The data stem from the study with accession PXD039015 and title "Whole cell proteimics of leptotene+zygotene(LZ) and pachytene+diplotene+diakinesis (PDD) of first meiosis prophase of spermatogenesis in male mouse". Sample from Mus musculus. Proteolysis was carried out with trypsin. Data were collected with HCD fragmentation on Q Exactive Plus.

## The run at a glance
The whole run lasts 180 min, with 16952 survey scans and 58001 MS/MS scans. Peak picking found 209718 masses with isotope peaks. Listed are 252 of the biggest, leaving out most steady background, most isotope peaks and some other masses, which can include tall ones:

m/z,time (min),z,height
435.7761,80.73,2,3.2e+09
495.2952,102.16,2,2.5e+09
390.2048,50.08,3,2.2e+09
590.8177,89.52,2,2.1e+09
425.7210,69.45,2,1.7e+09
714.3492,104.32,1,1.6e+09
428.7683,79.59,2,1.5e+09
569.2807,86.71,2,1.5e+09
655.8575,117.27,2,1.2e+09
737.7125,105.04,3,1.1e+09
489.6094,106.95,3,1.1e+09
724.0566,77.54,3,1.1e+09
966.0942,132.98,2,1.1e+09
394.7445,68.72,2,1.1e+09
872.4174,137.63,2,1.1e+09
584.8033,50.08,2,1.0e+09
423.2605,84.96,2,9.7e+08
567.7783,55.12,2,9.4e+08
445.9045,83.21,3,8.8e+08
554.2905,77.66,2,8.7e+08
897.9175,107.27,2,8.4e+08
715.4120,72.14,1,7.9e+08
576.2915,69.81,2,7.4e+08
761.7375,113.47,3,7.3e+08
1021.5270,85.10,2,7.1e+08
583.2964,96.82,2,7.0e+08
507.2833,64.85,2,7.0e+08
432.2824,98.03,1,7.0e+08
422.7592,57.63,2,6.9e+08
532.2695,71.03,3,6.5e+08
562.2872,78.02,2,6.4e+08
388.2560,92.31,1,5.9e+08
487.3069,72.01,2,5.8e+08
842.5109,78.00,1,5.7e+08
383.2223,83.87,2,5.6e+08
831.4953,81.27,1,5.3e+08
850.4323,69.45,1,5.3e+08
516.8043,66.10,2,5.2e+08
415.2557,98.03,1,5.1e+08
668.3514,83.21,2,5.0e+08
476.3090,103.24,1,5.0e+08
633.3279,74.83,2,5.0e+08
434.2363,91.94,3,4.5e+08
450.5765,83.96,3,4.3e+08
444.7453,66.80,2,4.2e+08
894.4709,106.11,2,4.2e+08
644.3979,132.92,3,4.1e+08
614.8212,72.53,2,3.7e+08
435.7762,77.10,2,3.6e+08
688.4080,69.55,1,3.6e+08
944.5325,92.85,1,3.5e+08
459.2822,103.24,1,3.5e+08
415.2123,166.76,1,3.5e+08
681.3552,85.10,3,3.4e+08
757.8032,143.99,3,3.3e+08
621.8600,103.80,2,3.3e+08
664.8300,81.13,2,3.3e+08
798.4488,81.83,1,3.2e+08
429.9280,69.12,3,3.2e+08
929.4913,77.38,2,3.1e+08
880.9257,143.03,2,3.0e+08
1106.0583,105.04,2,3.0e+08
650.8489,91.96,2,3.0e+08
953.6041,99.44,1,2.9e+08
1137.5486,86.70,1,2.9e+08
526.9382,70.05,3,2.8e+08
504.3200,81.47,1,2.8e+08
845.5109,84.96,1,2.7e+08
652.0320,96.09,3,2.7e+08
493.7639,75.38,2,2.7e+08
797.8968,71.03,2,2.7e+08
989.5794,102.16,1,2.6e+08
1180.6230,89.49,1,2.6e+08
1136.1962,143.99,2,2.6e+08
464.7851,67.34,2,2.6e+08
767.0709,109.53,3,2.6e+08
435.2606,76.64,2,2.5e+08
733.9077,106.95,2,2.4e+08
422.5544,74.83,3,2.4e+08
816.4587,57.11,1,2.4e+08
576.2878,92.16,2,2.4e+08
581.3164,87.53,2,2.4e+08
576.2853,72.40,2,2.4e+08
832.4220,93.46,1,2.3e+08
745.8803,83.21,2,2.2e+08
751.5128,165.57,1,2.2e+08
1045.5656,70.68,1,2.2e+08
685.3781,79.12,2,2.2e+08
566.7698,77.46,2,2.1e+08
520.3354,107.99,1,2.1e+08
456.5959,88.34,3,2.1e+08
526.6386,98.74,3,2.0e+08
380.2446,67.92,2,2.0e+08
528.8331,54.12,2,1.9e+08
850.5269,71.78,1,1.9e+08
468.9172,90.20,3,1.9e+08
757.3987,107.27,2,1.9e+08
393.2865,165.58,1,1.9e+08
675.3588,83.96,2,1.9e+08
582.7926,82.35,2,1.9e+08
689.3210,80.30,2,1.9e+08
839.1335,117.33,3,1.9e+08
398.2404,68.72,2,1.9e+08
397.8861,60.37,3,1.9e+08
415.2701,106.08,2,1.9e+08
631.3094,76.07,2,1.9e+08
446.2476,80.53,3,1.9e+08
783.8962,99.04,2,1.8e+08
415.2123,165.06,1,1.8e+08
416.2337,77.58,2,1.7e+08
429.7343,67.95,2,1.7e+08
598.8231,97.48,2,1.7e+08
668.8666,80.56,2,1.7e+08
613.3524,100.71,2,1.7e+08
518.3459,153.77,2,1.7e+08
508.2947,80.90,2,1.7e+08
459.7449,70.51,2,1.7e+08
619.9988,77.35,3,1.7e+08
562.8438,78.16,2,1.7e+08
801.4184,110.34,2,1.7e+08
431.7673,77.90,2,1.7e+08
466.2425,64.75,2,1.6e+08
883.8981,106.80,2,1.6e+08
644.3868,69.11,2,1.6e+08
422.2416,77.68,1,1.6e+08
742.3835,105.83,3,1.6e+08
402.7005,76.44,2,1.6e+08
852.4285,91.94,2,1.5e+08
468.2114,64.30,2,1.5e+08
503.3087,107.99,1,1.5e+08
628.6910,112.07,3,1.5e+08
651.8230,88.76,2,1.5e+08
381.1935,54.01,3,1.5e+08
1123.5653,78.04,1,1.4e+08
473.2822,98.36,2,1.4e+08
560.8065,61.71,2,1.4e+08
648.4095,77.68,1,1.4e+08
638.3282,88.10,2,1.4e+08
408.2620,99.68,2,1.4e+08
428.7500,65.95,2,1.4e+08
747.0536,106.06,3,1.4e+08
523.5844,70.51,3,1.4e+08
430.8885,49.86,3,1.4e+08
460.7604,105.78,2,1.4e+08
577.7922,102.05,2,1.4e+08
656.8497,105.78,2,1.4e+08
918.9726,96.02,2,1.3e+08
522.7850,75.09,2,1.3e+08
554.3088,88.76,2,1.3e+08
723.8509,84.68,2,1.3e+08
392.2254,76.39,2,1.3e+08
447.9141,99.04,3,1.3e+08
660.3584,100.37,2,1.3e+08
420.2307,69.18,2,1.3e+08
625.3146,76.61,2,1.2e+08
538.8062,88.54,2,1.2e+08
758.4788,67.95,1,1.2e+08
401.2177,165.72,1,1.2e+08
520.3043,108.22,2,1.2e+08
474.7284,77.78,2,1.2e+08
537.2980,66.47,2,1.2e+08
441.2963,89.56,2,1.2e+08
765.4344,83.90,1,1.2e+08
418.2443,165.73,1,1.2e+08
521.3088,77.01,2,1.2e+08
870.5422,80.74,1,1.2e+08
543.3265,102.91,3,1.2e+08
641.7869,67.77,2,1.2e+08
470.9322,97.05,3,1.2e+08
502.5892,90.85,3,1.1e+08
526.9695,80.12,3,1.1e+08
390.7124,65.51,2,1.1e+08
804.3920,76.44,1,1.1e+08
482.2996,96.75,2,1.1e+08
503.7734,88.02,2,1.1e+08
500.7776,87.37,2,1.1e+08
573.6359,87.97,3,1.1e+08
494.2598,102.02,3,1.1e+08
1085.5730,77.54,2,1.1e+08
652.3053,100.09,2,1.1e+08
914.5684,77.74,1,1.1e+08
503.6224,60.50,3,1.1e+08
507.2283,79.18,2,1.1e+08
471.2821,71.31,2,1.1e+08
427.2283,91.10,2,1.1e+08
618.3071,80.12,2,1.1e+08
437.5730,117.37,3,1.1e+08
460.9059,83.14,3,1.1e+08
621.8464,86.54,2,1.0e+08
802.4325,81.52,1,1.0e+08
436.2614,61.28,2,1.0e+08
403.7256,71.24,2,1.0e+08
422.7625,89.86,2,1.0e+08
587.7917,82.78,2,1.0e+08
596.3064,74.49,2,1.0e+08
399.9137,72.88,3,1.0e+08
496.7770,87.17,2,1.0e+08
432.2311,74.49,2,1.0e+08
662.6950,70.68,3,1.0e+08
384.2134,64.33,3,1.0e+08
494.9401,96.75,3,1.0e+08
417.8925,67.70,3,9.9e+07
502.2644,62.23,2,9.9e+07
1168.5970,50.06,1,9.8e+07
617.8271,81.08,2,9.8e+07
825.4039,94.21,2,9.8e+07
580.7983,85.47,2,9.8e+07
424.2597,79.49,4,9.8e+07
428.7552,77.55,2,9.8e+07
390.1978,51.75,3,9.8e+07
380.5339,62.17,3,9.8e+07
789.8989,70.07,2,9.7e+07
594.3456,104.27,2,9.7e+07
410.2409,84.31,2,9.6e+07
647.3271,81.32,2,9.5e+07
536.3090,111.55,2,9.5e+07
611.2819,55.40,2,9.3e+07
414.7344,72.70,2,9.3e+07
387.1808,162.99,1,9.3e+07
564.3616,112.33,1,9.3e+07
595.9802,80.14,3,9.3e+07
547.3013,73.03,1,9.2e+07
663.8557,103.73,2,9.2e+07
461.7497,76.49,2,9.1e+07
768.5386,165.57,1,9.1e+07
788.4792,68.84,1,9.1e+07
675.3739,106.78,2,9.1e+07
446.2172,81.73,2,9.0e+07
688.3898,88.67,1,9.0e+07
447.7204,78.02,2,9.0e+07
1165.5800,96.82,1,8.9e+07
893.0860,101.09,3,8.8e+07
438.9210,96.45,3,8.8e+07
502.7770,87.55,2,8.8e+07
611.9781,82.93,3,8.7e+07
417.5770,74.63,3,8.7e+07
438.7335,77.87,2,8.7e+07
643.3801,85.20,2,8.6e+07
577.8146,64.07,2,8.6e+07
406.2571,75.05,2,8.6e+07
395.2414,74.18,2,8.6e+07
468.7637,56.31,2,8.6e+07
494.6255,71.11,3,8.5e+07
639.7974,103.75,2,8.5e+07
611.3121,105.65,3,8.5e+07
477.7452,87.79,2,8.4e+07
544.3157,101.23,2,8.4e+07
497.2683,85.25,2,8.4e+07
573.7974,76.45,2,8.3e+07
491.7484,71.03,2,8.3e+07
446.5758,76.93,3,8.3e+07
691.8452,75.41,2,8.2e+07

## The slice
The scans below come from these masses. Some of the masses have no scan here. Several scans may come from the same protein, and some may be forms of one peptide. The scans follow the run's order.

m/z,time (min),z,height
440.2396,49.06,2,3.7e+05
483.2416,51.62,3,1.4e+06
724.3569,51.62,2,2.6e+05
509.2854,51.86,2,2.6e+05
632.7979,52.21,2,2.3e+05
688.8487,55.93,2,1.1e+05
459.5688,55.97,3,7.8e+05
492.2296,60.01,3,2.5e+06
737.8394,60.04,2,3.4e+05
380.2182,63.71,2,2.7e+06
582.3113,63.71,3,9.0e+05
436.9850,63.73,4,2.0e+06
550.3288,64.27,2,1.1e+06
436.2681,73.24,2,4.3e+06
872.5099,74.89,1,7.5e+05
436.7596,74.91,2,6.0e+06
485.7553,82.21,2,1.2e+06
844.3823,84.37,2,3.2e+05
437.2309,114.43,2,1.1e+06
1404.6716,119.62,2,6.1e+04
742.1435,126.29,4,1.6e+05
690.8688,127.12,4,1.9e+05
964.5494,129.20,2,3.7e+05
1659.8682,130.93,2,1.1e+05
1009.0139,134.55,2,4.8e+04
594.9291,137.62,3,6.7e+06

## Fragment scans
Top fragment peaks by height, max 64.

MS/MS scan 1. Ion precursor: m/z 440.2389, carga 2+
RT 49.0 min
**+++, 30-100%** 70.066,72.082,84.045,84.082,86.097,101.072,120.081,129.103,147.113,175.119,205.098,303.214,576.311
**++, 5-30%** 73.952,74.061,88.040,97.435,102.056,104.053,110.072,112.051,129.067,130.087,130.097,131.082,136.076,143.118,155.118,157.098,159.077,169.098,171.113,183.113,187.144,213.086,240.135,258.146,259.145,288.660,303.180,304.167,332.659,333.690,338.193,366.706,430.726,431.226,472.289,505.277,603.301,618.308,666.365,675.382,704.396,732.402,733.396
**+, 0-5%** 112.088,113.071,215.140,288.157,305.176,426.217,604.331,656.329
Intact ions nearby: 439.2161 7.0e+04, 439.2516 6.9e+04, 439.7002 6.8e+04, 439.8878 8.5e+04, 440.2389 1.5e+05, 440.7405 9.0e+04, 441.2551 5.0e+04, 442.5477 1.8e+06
Sequences that fit: {"FGVASDKR": "99%"}
Marked peaks:
72.082 imm. V
84.082 imm. K-NH3
88.040 imm. D
112.088 imm. R-NH3
120.081 imm. F
175.119 y1
205.098 b2
240.135 int(VAS-H2O)
258.146 int(VAS)
288.660 y5^2
303.214 y2
304.167 b3
338.193 y6^2
366.706 y7^2
505.277 y4
576.311 y5
675.382 y6
732.402 y7

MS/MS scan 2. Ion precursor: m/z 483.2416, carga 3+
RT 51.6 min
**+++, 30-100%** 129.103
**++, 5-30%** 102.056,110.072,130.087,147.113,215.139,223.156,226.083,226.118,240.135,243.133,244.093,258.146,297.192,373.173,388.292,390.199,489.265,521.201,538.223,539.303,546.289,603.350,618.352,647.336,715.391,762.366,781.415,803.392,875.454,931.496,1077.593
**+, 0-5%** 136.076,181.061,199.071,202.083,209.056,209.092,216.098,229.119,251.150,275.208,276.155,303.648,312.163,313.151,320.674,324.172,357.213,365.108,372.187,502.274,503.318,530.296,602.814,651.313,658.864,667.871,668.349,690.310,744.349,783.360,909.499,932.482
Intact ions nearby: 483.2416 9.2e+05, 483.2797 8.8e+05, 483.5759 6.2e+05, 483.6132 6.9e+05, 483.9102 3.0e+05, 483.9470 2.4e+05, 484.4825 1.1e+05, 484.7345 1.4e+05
Sequences that fit: {"ENSNKIDTGVNEK": "99%"}
Marked peaks:
102.056 a1
129.103 y1-H2O
130.087 y1-NH3
147.113 y1
216.098 a2
226.083 b2-H2O
244.093 b2
258.146 y2-H2O
276.155 y2
324.172 y6^2
357.213 int(KID)
372.187 y3-H2O
373.173 y3-NH3
390.199 y3
489.265 y4
502.274 y9^2
546.289 y5
602.814 y11^2
647.336 y6
744.349 y7-H2O
762.366 y7
783.360 b7-H2O
875.454 y8

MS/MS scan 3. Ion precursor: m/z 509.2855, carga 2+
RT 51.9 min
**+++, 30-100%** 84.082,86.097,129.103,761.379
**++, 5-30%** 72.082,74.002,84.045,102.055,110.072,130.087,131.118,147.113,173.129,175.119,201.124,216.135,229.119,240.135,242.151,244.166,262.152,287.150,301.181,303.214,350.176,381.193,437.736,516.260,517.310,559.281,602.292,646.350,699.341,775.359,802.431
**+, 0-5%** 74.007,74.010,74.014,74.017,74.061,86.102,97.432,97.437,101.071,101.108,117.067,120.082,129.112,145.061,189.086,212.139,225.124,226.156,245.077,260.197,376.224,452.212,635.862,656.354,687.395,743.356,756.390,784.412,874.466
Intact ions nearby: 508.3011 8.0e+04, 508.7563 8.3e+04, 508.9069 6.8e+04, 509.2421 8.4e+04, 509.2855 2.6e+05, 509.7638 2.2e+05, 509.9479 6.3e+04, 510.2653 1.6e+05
Sequences that fit: {"SKDATASLPK": "90%"}
Marked peaks:
74.061 imm. T
84.082 imm. K-NH3
86.097 imm. L/I
101.108 imm. K
129.103 y1-H2O
130.087 y1-NH3
147.113 y1
216.135 b2
226.156 y2-H2O
244.166 y2
756.390 b8-H2O
802.431 y8
Further peaks fit a co-eluting peptide: GSIDEVDKR (2+, m/z 509.76): b2 145.061, y1 175.119, y2 303.214, y4 517.310, y5 646.350, y6 761.379, y7 874.466

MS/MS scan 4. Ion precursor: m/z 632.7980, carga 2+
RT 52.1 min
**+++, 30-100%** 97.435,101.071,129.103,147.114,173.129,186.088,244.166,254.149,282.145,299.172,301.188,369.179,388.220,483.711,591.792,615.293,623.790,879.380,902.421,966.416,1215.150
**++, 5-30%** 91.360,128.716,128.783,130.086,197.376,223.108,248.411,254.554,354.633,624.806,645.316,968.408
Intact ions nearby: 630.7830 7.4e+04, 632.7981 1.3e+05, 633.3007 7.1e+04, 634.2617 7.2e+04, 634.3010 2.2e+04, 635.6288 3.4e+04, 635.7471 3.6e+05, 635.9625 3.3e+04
Sequences that fit: {"QGISSM[Oxidation]QESGPK": "99%"}
Marked peaks:
101.071 a1
129.103 y1-H2O
130.086 y1-NH3
147.114 y1
186.088 b2
244.166 y2
282.145 b3-NH3
299.172 b3
301.188 y3
369.179 b4-NH3
388.220 y4
483.711 y9^2
623.790 precursor-H2O^2
645.316 y6
879.380 y8
902.421 y9-CH4SO
966.416 y9

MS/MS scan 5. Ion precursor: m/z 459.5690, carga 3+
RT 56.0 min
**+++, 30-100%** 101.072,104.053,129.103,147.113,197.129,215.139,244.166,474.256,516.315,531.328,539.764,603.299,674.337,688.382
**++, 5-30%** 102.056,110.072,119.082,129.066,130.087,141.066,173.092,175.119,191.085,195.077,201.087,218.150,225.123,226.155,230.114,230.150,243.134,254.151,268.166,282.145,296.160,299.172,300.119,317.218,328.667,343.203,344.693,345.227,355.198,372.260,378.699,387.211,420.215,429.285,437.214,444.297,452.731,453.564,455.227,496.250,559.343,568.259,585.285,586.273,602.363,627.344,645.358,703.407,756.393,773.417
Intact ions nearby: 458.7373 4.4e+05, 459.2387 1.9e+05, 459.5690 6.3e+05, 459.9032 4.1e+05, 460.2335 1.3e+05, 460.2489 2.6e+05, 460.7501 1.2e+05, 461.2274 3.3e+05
Against scan 4, this peptide measures about 112.10 Da heavier. The peaks in common include scan 4's b3 and y1. Shifted by that mass, divided by the ion's charge: that scan's y9^2 to 539.764 (y10^2 here).
Sequences that fit: {"QGISSMQESGPKK": "95%"}
Marked peaks:
101.072 a1
102.056 imm. E
104.053 imm. M
129.103 y1-H2O
130.087 y1-NH3
147.113 y1
282.145 b3-NH3
299.172 b3
372.260 y3
378.699 y7-NH3^2
387.211 y7^2
429.285 y4
452.731 y8^2
453.564 precursor-H2O^3
455.227 b5-H2O
496.250 y9^2
516.315 y5
539.764 y10^2
586.273 b6-H2O
627.344 y6-H2O
645.358 y6
756.393 y7-NH3
773.417 y7

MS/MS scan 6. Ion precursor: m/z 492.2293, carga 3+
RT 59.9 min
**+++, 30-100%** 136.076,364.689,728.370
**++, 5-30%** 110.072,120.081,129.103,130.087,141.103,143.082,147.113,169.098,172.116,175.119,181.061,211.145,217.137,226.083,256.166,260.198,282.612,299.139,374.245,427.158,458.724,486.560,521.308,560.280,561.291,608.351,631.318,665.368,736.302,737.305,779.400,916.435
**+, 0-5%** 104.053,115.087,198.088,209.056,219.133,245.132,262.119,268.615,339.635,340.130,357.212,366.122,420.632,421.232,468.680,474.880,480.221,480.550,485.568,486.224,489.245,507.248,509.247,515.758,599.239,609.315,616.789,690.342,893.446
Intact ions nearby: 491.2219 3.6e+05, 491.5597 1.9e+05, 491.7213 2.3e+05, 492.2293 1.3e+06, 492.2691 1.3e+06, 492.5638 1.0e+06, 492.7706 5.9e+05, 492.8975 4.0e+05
Sequences that fit: {"QNSDHNNGSFNLK": "99%"}
Marked peaks:
110.072 imm. H
120.081 imm. F
129.103 y1-H2O
130.087 y1-NH3
147.113 y1
226.083 b2-NH3
260.198 y2
282.612 b5-H2O^2
339.635 b6-H2O^2
340.130 b6-NH3^2
357.212 y3-NH3
374.245 y3
427.158 b4-H2O
468.680 b9-H2O^2
486.224 precursor-H2O^3
486.560 precursor-NH3^3
507.248 y9-NH3^2
515.758 y9^2
521.308 y4
599.239 b11-H2O^2
608.351 y5
616.789 y11^2
665.368 y6
779.400 y7
893.446 y8

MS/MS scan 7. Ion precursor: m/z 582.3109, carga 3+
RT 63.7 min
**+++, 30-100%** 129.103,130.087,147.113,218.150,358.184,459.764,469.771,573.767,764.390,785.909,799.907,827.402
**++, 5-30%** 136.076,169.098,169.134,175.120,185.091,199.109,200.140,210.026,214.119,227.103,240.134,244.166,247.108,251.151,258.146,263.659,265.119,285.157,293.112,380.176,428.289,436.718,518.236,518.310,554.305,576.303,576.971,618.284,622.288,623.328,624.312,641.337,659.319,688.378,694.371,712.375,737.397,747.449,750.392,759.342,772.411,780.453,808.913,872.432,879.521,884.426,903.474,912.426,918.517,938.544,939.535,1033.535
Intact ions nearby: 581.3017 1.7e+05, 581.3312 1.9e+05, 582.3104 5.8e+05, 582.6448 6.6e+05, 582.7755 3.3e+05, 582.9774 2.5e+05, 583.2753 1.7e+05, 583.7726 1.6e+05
Sequences that fit: {"SNRPVSADGNYRPLAK": "99%"}
Marked peaks:
129.103 y1-H2O
130.087 y1-NH3
136.076 imm. Y
147.113 y1
200.140 y2-H2O
218.150 y2
240.134 int(VSA-H2O)
258.146 int(VSA)
358.184 b3
428.289 y4
459.764 y8^2
554.305 b5
576.303 precursor-H2O^3
623.328 b6-H2O
624.312 b6-NH3
641.337 b6
659.319 b12^2
694.371 y13^2
712.375 b7
747.449 y6
764.390 b14^2
799.907 b15^2
827.402 b8
884.426 b9
918.517 y8
1033.535 y9

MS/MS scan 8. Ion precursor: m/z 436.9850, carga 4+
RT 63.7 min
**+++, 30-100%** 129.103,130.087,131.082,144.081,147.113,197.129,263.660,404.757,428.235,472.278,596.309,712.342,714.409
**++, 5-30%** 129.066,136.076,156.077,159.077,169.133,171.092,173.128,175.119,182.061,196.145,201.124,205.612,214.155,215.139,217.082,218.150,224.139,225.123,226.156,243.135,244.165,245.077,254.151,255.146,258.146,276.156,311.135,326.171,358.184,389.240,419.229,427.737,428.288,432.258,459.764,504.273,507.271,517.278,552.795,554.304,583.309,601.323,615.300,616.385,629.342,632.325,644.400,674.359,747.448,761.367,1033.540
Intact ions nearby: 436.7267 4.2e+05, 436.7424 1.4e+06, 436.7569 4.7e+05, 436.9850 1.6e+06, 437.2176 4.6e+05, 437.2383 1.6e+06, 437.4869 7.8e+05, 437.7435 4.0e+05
The same neutral mass as scan 7, in a different charge state and at about the same time. The peaks in common include scan 7's b3, b5, y1, y2, y4, y6, y8^2 and y9.
Sequences that fit: {"SNRPVSADGNYRPLAK": "99%"}
Marked peaks:
129.103 y1-H2O
130.087 y1-NH3
136.076 imm. Y
147.113 y1
201.124 y2-NH3
218.150 y2
258.146 int(VSA)
358.184 b3
428.288 y4
459.764 y8^2
517.278 y9^2
552.795 y10^2
554.304 b5
596.309 y11^2
747.448 y6
1033.540 y9

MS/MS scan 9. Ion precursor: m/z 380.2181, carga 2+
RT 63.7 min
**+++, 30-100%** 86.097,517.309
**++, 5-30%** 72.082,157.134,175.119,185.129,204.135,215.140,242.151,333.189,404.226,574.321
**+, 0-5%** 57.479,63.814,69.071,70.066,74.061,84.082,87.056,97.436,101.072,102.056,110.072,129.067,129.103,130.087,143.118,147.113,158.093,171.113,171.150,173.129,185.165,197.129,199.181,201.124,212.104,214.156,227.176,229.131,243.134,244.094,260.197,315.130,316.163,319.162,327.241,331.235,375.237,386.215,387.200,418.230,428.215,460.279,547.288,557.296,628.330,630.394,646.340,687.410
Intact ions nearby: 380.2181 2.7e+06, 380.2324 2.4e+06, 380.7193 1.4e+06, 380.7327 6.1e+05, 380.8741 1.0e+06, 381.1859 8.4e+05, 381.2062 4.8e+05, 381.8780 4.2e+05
Sequences that fit: {"IEVVDGK": "99%"}
Marked peaks:
72.082 imm. V
84.082 imm. K-NH3
86.097 imm. L/I
102.056 imm. E
129.103 y1-H2O
130.087 y1-NH3
147.113 y1
204.135 y2
215.140 a2
243.134 b2
319.162 y3
418.230 y4
628.330 y6-H2O
646.340 y6

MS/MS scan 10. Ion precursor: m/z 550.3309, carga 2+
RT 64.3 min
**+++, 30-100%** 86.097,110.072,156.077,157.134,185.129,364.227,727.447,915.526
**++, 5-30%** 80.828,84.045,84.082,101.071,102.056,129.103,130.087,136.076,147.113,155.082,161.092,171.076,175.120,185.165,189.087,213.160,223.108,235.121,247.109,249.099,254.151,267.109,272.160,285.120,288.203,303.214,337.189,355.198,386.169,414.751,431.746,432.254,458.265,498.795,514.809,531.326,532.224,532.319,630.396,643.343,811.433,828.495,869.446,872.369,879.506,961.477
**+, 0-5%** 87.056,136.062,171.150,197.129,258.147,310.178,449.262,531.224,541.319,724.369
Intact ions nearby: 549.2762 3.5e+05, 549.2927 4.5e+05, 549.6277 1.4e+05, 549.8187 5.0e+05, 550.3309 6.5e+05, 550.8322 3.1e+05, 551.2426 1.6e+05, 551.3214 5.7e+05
Sequences that fit: {"ALSTPVVEKR": "99%"}
Marked peaks:
84.045 imm. E-H2O
84.082 imm. K-NH3
86.097 imm. L/I
102.056 imm. E
157.134 a2
161.092 int(ST-CO)
171.076 int(ST-H2O)
175.120 y1
185.129 b2
189.087 int(ST)
197.129 int(PV)
254.151 b3-H2O
258.147 int(EK)
272.160 b3
303.214 y2
355.198 b4-H2O
364.227 y6^2
414.751 y7^2
432.254 y3
449.262 y8-H2O^2
458.265 y8^2
514.809 y9^2
531.326 y4
541.319 precursor-H2O^2
630.396 y5
727.447 y6
828.495 y7
915.526 y8

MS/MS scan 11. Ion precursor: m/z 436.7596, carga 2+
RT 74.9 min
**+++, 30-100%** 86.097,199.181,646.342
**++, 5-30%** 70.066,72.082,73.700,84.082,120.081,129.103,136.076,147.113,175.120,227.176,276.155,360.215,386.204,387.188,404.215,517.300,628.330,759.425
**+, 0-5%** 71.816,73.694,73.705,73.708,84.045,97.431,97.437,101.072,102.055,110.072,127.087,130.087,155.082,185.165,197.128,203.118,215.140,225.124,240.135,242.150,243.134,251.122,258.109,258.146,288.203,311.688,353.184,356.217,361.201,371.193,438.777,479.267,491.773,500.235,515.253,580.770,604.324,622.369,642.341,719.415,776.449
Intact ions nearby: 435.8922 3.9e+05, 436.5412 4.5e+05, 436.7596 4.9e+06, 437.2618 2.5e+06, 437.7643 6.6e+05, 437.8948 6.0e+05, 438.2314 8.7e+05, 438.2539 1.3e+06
Sequences that fit: {"LIEIQEK": "98%"}
Marked peaks:
84.045 imm. E-H2O
84.082 imm. K-NH3
86.097 imm. L/I
101.072 imm. Q
102.055 imm. E
129.103 y1-H2O
130.087 y1-NH3
147.113 y1
199.181 a2
215.140 int(IE-CO)
225.124 int(IE-H2O)
227.176 b2
242.150 int(IQ)
243.134 int(IE)
258.109 int(QE)
258.146 y2-H2O
276.155 y2
353.184 int(EIQ-H2O)
356.217 b3
371.193 int(EIQ)
386.204 y3-H2O
387.188 y3-NH3
404.215 y3
500.235 int(EIQE)
517.300 y4
628.330 y5-H2O
646.342 y5
759.425 y6

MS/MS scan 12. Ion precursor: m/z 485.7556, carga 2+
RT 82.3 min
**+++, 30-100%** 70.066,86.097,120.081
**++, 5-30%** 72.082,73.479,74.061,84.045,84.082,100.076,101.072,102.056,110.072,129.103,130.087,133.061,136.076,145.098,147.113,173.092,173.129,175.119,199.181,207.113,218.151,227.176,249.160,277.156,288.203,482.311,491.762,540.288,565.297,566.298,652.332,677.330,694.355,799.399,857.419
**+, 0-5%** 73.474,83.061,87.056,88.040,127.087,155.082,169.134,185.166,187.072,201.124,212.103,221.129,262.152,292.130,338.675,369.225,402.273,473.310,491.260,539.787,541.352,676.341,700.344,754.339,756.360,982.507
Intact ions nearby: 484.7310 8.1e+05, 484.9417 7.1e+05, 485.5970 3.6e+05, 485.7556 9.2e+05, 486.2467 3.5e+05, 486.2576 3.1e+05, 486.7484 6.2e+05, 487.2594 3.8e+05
Sequences that fit: {"IYQYDLR": "98%"}
Marked peaks:
84.045 imm. Q-NH3
86.097 imm. L/I
88.040 imm. D
101.072 imm. Q
136.076 imm. Y
175.119 y1
249.160 a2
277.156 b2
288.203 y2
338.675 y5-H2O^2
566.298 y4
676.341 y5-H2O
677.330 y5-NH3
694.355 y5
857.419 y6

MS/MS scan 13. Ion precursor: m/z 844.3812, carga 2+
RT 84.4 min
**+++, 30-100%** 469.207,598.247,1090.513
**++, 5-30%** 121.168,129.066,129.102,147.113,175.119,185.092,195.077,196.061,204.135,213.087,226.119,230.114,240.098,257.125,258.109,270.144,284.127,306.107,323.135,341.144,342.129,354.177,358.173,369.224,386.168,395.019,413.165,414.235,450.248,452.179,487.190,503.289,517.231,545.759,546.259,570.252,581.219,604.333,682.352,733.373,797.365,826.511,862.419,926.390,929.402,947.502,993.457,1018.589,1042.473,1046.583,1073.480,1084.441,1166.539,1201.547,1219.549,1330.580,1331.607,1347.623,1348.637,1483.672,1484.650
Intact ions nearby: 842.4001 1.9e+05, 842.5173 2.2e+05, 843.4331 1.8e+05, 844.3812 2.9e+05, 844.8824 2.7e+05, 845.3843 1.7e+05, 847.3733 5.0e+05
Sequences that fit: {"DPQQEPMEETENLK": "99%"}
Marked peaks:
129.102 y1-H2O
147.113 y1
185.092 a2
195.077 b2-H2O
213.087 b2
226.119 int(PQ)
230.114 int(QE-CO)
240.098 int(QE-H2O)
257.125 int(QQ)
258.109 int(QE)
323.135 b3-H2O
341.144 b3
354.177 int(PQQ)
386.168 int(QQE)
452.179 b4-NH3
469.207 b4
487.190 int(EPME)
503.289 y4
545.759 y9^2
546.259 y9^2 iso1
570.252 a5
581.219 b5-NH3
598.247 b5
604.333 y5
733.373 y6
862.419 y7
993.457 y8
1073.480 y9-NH3
1084.441 b9
1090.513 y9
1201.547 y10-H2O
1219.549 y10
1330.580 y11-NH3
1347.623 y11
1348.637 y11 iso1

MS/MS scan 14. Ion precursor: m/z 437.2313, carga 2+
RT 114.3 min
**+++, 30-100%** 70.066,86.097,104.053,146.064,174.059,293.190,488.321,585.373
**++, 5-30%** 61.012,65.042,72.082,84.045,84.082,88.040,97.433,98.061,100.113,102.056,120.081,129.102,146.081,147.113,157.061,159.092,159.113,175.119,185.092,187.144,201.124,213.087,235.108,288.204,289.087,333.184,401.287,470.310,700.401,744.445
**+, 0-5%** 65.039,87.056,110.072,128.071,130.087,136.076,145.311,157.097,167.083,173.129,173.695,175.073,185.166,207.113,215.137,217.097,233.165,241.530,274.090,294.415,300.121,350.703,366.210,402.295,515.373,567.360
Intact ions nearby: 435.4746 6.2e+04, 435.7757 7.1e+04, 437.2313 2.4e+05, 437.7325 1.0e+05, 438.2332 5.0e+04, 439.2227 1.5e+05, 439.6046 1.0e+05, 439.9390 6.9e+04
Sequences that fit: {"[Acetyl]-MDPSLLR": "99%"}
Marked peaks:
70.066 imm. P
86.097 imm. L/I
88.040 imm. D
104.053 imm. M
146.064 a1
157.097 int(PS-CO)
167.083 int(PS-H2O)
173.129 int(SL-CO)
174.059 b1
175.119 y1
185.092 int(PS)
201.124 int(SL)
213.087 int(DP)
288.204 y2
289.087 b2
293.190 y5^2
300.121 int(DPS)
350.703 y6^2
401.287 y3
470.310 y4-H2O
488.321 y4
567.360 y5-H2O
585.373 y5
700.401 y6

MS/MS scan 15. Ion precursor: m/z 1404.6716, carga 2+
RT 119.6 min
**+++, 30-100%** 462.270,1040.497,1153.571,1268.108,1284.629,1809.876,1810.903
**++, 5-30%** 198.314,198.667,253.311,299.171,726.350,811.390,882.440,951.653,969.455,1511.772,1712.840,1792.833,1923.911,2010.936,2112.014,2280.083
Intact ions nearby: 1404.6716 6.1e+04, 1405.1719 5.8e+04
Sequences that fit: {"WSPTGPATSNPNSNIMLASASFDSTVR": "99%"}
Marked peaks:
462.270 y4
811.390 y7
882.440 y8
969.455 y9
1040.497 y10
1153.571 y11
1268.108 y25^2
1284.629 y12
1511.772 y14
1712.840 y16
1792.833 y17-NH3
1809.876 y17
1923.911 y18
2010.936 y19
2112.014 y20
2280.083 y22

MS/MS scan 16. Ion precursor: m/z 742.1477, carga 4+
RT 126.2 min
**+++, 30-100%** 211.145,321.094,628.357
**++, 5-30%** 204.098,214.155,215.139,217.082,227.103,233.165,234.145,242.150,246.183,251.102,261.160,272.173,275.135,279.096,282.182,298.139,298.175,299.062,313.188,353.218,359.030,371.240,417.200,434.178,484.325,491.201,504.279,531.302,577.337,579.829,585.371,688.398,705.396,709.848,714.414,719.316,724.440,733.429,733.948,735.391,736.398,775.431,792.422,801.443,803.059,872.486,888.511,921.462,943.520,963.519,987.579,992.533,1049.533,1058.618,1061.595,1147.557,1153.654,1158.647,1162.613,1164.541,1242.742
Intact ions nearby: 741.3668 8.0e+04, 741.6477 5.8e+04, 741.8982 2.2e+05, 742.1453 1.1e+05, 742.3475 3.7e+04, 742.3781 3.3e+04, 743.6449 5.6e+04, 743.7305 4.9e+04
Sequences that fit: {"DSLTTTDSSKQPEPLPLPLAASETLVPR via the M+2 peak": "90%"}
Marked peaks:
272.173 y2
282.182 int(PLA)
298.139 b3-H2O
353.218 int(PLAA)
371.240 y3
417.200 b4
484.325 y4
577.337 y11^2
585.371 y5
714.414 y6
801.443 y7
872.486 y8
943.520 y9
1153.654 y11
1164.541 b11

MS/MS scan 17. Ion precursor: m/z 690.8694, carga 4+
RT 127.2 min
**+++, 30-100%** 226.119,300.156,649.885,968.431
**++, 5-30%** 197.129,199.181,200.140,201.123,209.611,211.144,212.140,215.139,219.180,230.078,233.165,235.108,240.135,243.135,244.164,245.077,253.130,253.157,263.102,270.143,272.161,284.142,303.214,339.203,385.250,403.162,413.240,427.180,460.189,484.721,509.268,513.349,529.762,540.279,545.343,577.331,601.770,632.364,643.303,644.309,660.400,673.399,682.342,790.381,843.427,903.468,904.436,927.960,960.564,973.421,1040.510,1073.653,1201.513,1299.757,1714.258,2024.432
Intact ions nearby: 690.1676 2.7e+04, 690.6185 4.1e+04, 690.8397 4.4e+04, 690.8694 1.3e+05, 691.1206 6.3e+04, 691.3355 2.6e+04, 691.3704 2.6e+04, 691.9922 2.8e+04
Sequences that fit: {"GGDESIGKGDGLDFLPQLNSVFPLRK via the M+1 peak": "90%"}
Marked peaks:
200.140 y3-NH3^2
230.078 b3
303.214 y2
339.203 int(LPQ)
513.349 y4
540.279 int(PQLNS)
649.885 y11^2
960.564 y8
973.421 b11
1073.653 y9

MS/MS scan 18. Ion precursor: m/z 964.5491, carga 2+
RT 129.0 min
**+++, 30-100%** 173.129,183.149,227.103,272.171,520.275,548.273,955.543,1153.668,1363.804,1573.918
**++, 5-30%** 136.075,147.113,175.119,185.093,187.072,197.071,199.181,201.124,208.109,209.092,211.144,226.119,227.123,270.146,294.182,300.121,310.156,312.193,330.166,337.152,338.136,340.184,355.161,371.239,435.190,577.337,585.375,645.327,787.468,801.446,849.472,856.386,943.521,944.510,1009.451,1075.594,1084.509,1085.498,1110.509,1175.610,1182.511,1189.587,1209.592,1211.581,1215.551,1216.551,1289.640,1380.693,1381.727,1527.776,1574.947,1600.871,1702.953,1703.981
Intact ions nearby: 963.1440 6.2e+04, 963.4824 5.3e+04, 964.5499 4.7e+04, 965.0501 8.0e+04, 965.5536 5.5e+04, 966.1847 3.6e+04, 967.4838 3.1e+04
Sequences that fit: {"QPEPLPLPLAASETLVPR": "99%"}
Marked peaks:
175.119 y1
183.149 int(PL-CO)
208.109 b2-H2O
209.092 b2-NH3
211.144 int(PL)
226.119 b2
227.103 int(PE)
272.171 y2
337.152 b3-H2O
338.136 b3-NH3
340.184 int(EPL)
355.161 b3
371.239 y3
435.190 b4-NH3
548.273 b5-NH3
577.337 y11^2
585.375 y5
645.327 b6-NH3
787.468 y15^2
801.446 y7
943.521 y9
955.543 precursor-H2O^2
1153.668 y11
1363.804 y13
1573.918 y15
1702.953 y16

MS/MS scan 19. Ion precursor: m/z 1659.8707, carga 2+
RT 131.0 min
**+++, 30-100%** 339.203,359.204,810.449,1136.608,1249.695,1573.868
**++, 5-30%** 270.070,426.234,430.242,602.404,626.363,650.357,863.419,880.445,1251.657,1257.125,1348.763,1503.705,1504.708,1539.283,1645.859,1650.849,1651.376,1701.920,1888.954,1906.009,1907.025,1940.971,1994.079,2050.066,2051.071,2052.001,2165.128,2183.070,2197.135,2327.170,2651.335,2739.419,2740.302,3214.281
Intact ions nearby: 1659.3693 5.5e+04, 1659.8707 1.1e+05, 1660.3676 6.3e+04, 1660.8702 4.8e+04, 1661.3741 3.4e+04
Sequences that fit: {"QIPLQ[Deamidated]SPDLEFGSGFQPQVLPTQPSPVAPSR": "80%", "QIPLQSPDLEFGSGFQPQVLPTQPSPVAPSR via the M+1 peak": "10%"}
A deamidated peptide is hard to tell from a heavier isotope of the unmodified one.
Marked peaks (first sequence):
339.203 b3
359.204 y3
430.242 y4
626.363 y6
650.357 b6-H2O
810.449 y8
863.419 b8-NH3
880.445 b8
1136.608 y11
1249.695 y12
1348.763 y13
1539.283 y29^2
1573.868 y15
1650.849 precursor-H2O^2
1701.920 y16
1906.009 y18
1907.025 y18 iso1
2050.066 y20
2051.071 y20 iso1
2052.001 b19-H2O
2165.128 b20-H2O
2183.070 b20
2197.135 y21
2651.335 y25

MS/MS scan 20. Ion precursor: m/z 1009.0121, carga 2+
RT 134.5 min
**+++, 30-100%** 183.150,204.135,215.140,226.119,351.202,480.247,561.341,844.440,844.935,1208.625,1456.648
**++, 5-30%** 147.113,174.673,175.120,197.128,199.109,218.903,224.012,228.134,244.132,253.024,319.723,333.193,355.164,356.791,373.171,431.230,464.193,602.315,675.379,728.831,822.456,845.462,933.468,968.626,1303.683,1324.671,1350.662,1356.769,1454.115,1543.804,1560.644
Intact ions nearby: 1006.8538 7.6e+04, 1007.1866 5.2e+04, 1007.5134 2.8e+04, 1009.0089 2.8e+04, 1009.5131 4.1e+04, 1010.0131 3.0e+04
Sequences that fit: {"DKETGMSSLFVFNPIFGK": "99%"}
Marked peaks:
147.113 y1
204.135 y2
226.119 b2-H2O
244.132 b2
333.193 y3-H2O
351.202 y3
355.164 b3-H2O
373.171 b3
561.341 y5
675.379 y6
728.831 b13^2
822.456 y7
1543.804 y14

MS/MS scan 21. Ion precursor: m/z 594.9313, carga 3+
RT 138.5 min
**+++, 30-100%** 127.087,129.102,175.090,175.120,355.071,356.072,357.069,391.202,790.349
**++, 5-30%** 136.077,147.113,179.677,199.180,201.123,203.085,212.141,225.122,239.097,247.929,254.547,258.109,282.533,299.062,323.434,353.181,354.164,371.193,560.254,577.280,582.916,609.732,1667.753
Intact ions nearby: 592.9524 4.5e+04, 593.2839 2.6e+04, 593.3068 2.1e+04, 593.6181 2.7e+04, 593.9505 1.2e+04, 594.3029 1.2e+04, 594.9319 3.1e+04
Sequences that fit: unknown

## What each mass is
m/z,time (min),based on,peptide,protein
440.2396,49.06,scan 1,FGVASDKR,Pcm1
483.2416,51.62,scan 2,ENSNKIDTGVNEK,Pcm1
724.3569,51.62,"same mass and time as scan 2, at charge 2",ENSNKIDTGVNEK,Pcm1
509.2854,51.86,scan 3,SKDATASLPK,Pcm1
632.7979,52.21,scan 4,QGISSM[Oxidation]QESGPK,Gtf2e2
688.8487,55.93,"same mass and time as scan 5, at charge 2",QGISSMQESGPKK,Gtf2e2
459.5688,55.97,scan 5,QGISSMQESGPKK,Gtf2e2
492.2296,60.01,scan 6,QNSDHNNGSFNLK,Gtf2e2
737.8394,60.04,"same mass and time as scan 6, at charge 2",QNSDHNNGSFNLK,Gtf2e2
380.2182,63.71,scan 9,IEVVDGK,Gtf2e2
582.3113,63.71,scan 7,SNRPVSADGNYRPLAK,Pcm1
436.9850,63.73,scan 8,SNRPVSADGNYRPLAK,Pcm1
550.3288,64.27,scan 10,ALSTPVVEKR,Gtf2e2
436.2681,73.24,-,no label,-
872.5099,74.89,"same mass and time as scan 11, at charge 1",LIEIQEK,Pcm1 (or a close relative)
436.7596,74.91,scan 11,LIEIQEK,Pcm1 (or a close relative)
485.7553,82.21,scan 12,IYQYDLR,Nedd1
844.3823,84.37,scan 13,DPQQEPMEETENLK,Pcm1
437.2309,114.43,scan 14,[Acetyl]-MDPSLLR,Gtf2e2
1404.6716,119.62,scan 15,WSPTGPATSNPNSNIMLASASFDSTVR,Tbl1x
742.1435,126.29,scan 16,DSLTTTDSSKQPEPLPLPLAASETLVPR via the M+2 peak,Pcm1
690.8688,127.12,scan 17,GGDESIGKGDGLDFLPQLNSVFPLRK via the M+1 peak,Nedd1
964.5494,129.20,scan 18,QPEPLPLPLAASETLVPR,Pcm1
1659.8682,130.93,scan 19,QIPLQ[Deamidated]SPDLEFGSGFQPQVLPTQPSPVAPSR (uncertain),Emc1
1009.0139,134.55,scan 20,DKETGMSSLFVFNPIFGK,Emc1
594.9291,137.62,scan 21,no label,-

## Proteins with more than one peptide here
- Scans 1, 2, 3, 7, 8, 11, 13, 16 and 18: 8 peptides of Pericentriolar material 1 protein (Pcm1, Q9R0L6). These scans cover residues 52-59, 153-162, 264-277, 715-727, 754-760, 952-967 and 1891-1918 of its 2025 residues. 1 of the peptides could also come from a close relative.
- Scans 4, 5, 6, 9, 10 and 14: 6 peptides of General transcription factor IIE subunit 2 (Gtf2e2, Q9D902). These scans cover residues 1-7, 16-25, 54-66, 131-137 and 241-253 of its 292 residues.
- Scans 12 and 17: 2 peptides of Protein NEDD1 (Nedd1, P33215). These scans cover residues 272-278 and 422-447 of its 660 residues.
- Scans 19 and 20: 2 peptides of ER membrane protein complex subunit 1 (Emc1, Q8C7X2). These scans cover residues 259-289 and 597-614 of its 997 residues.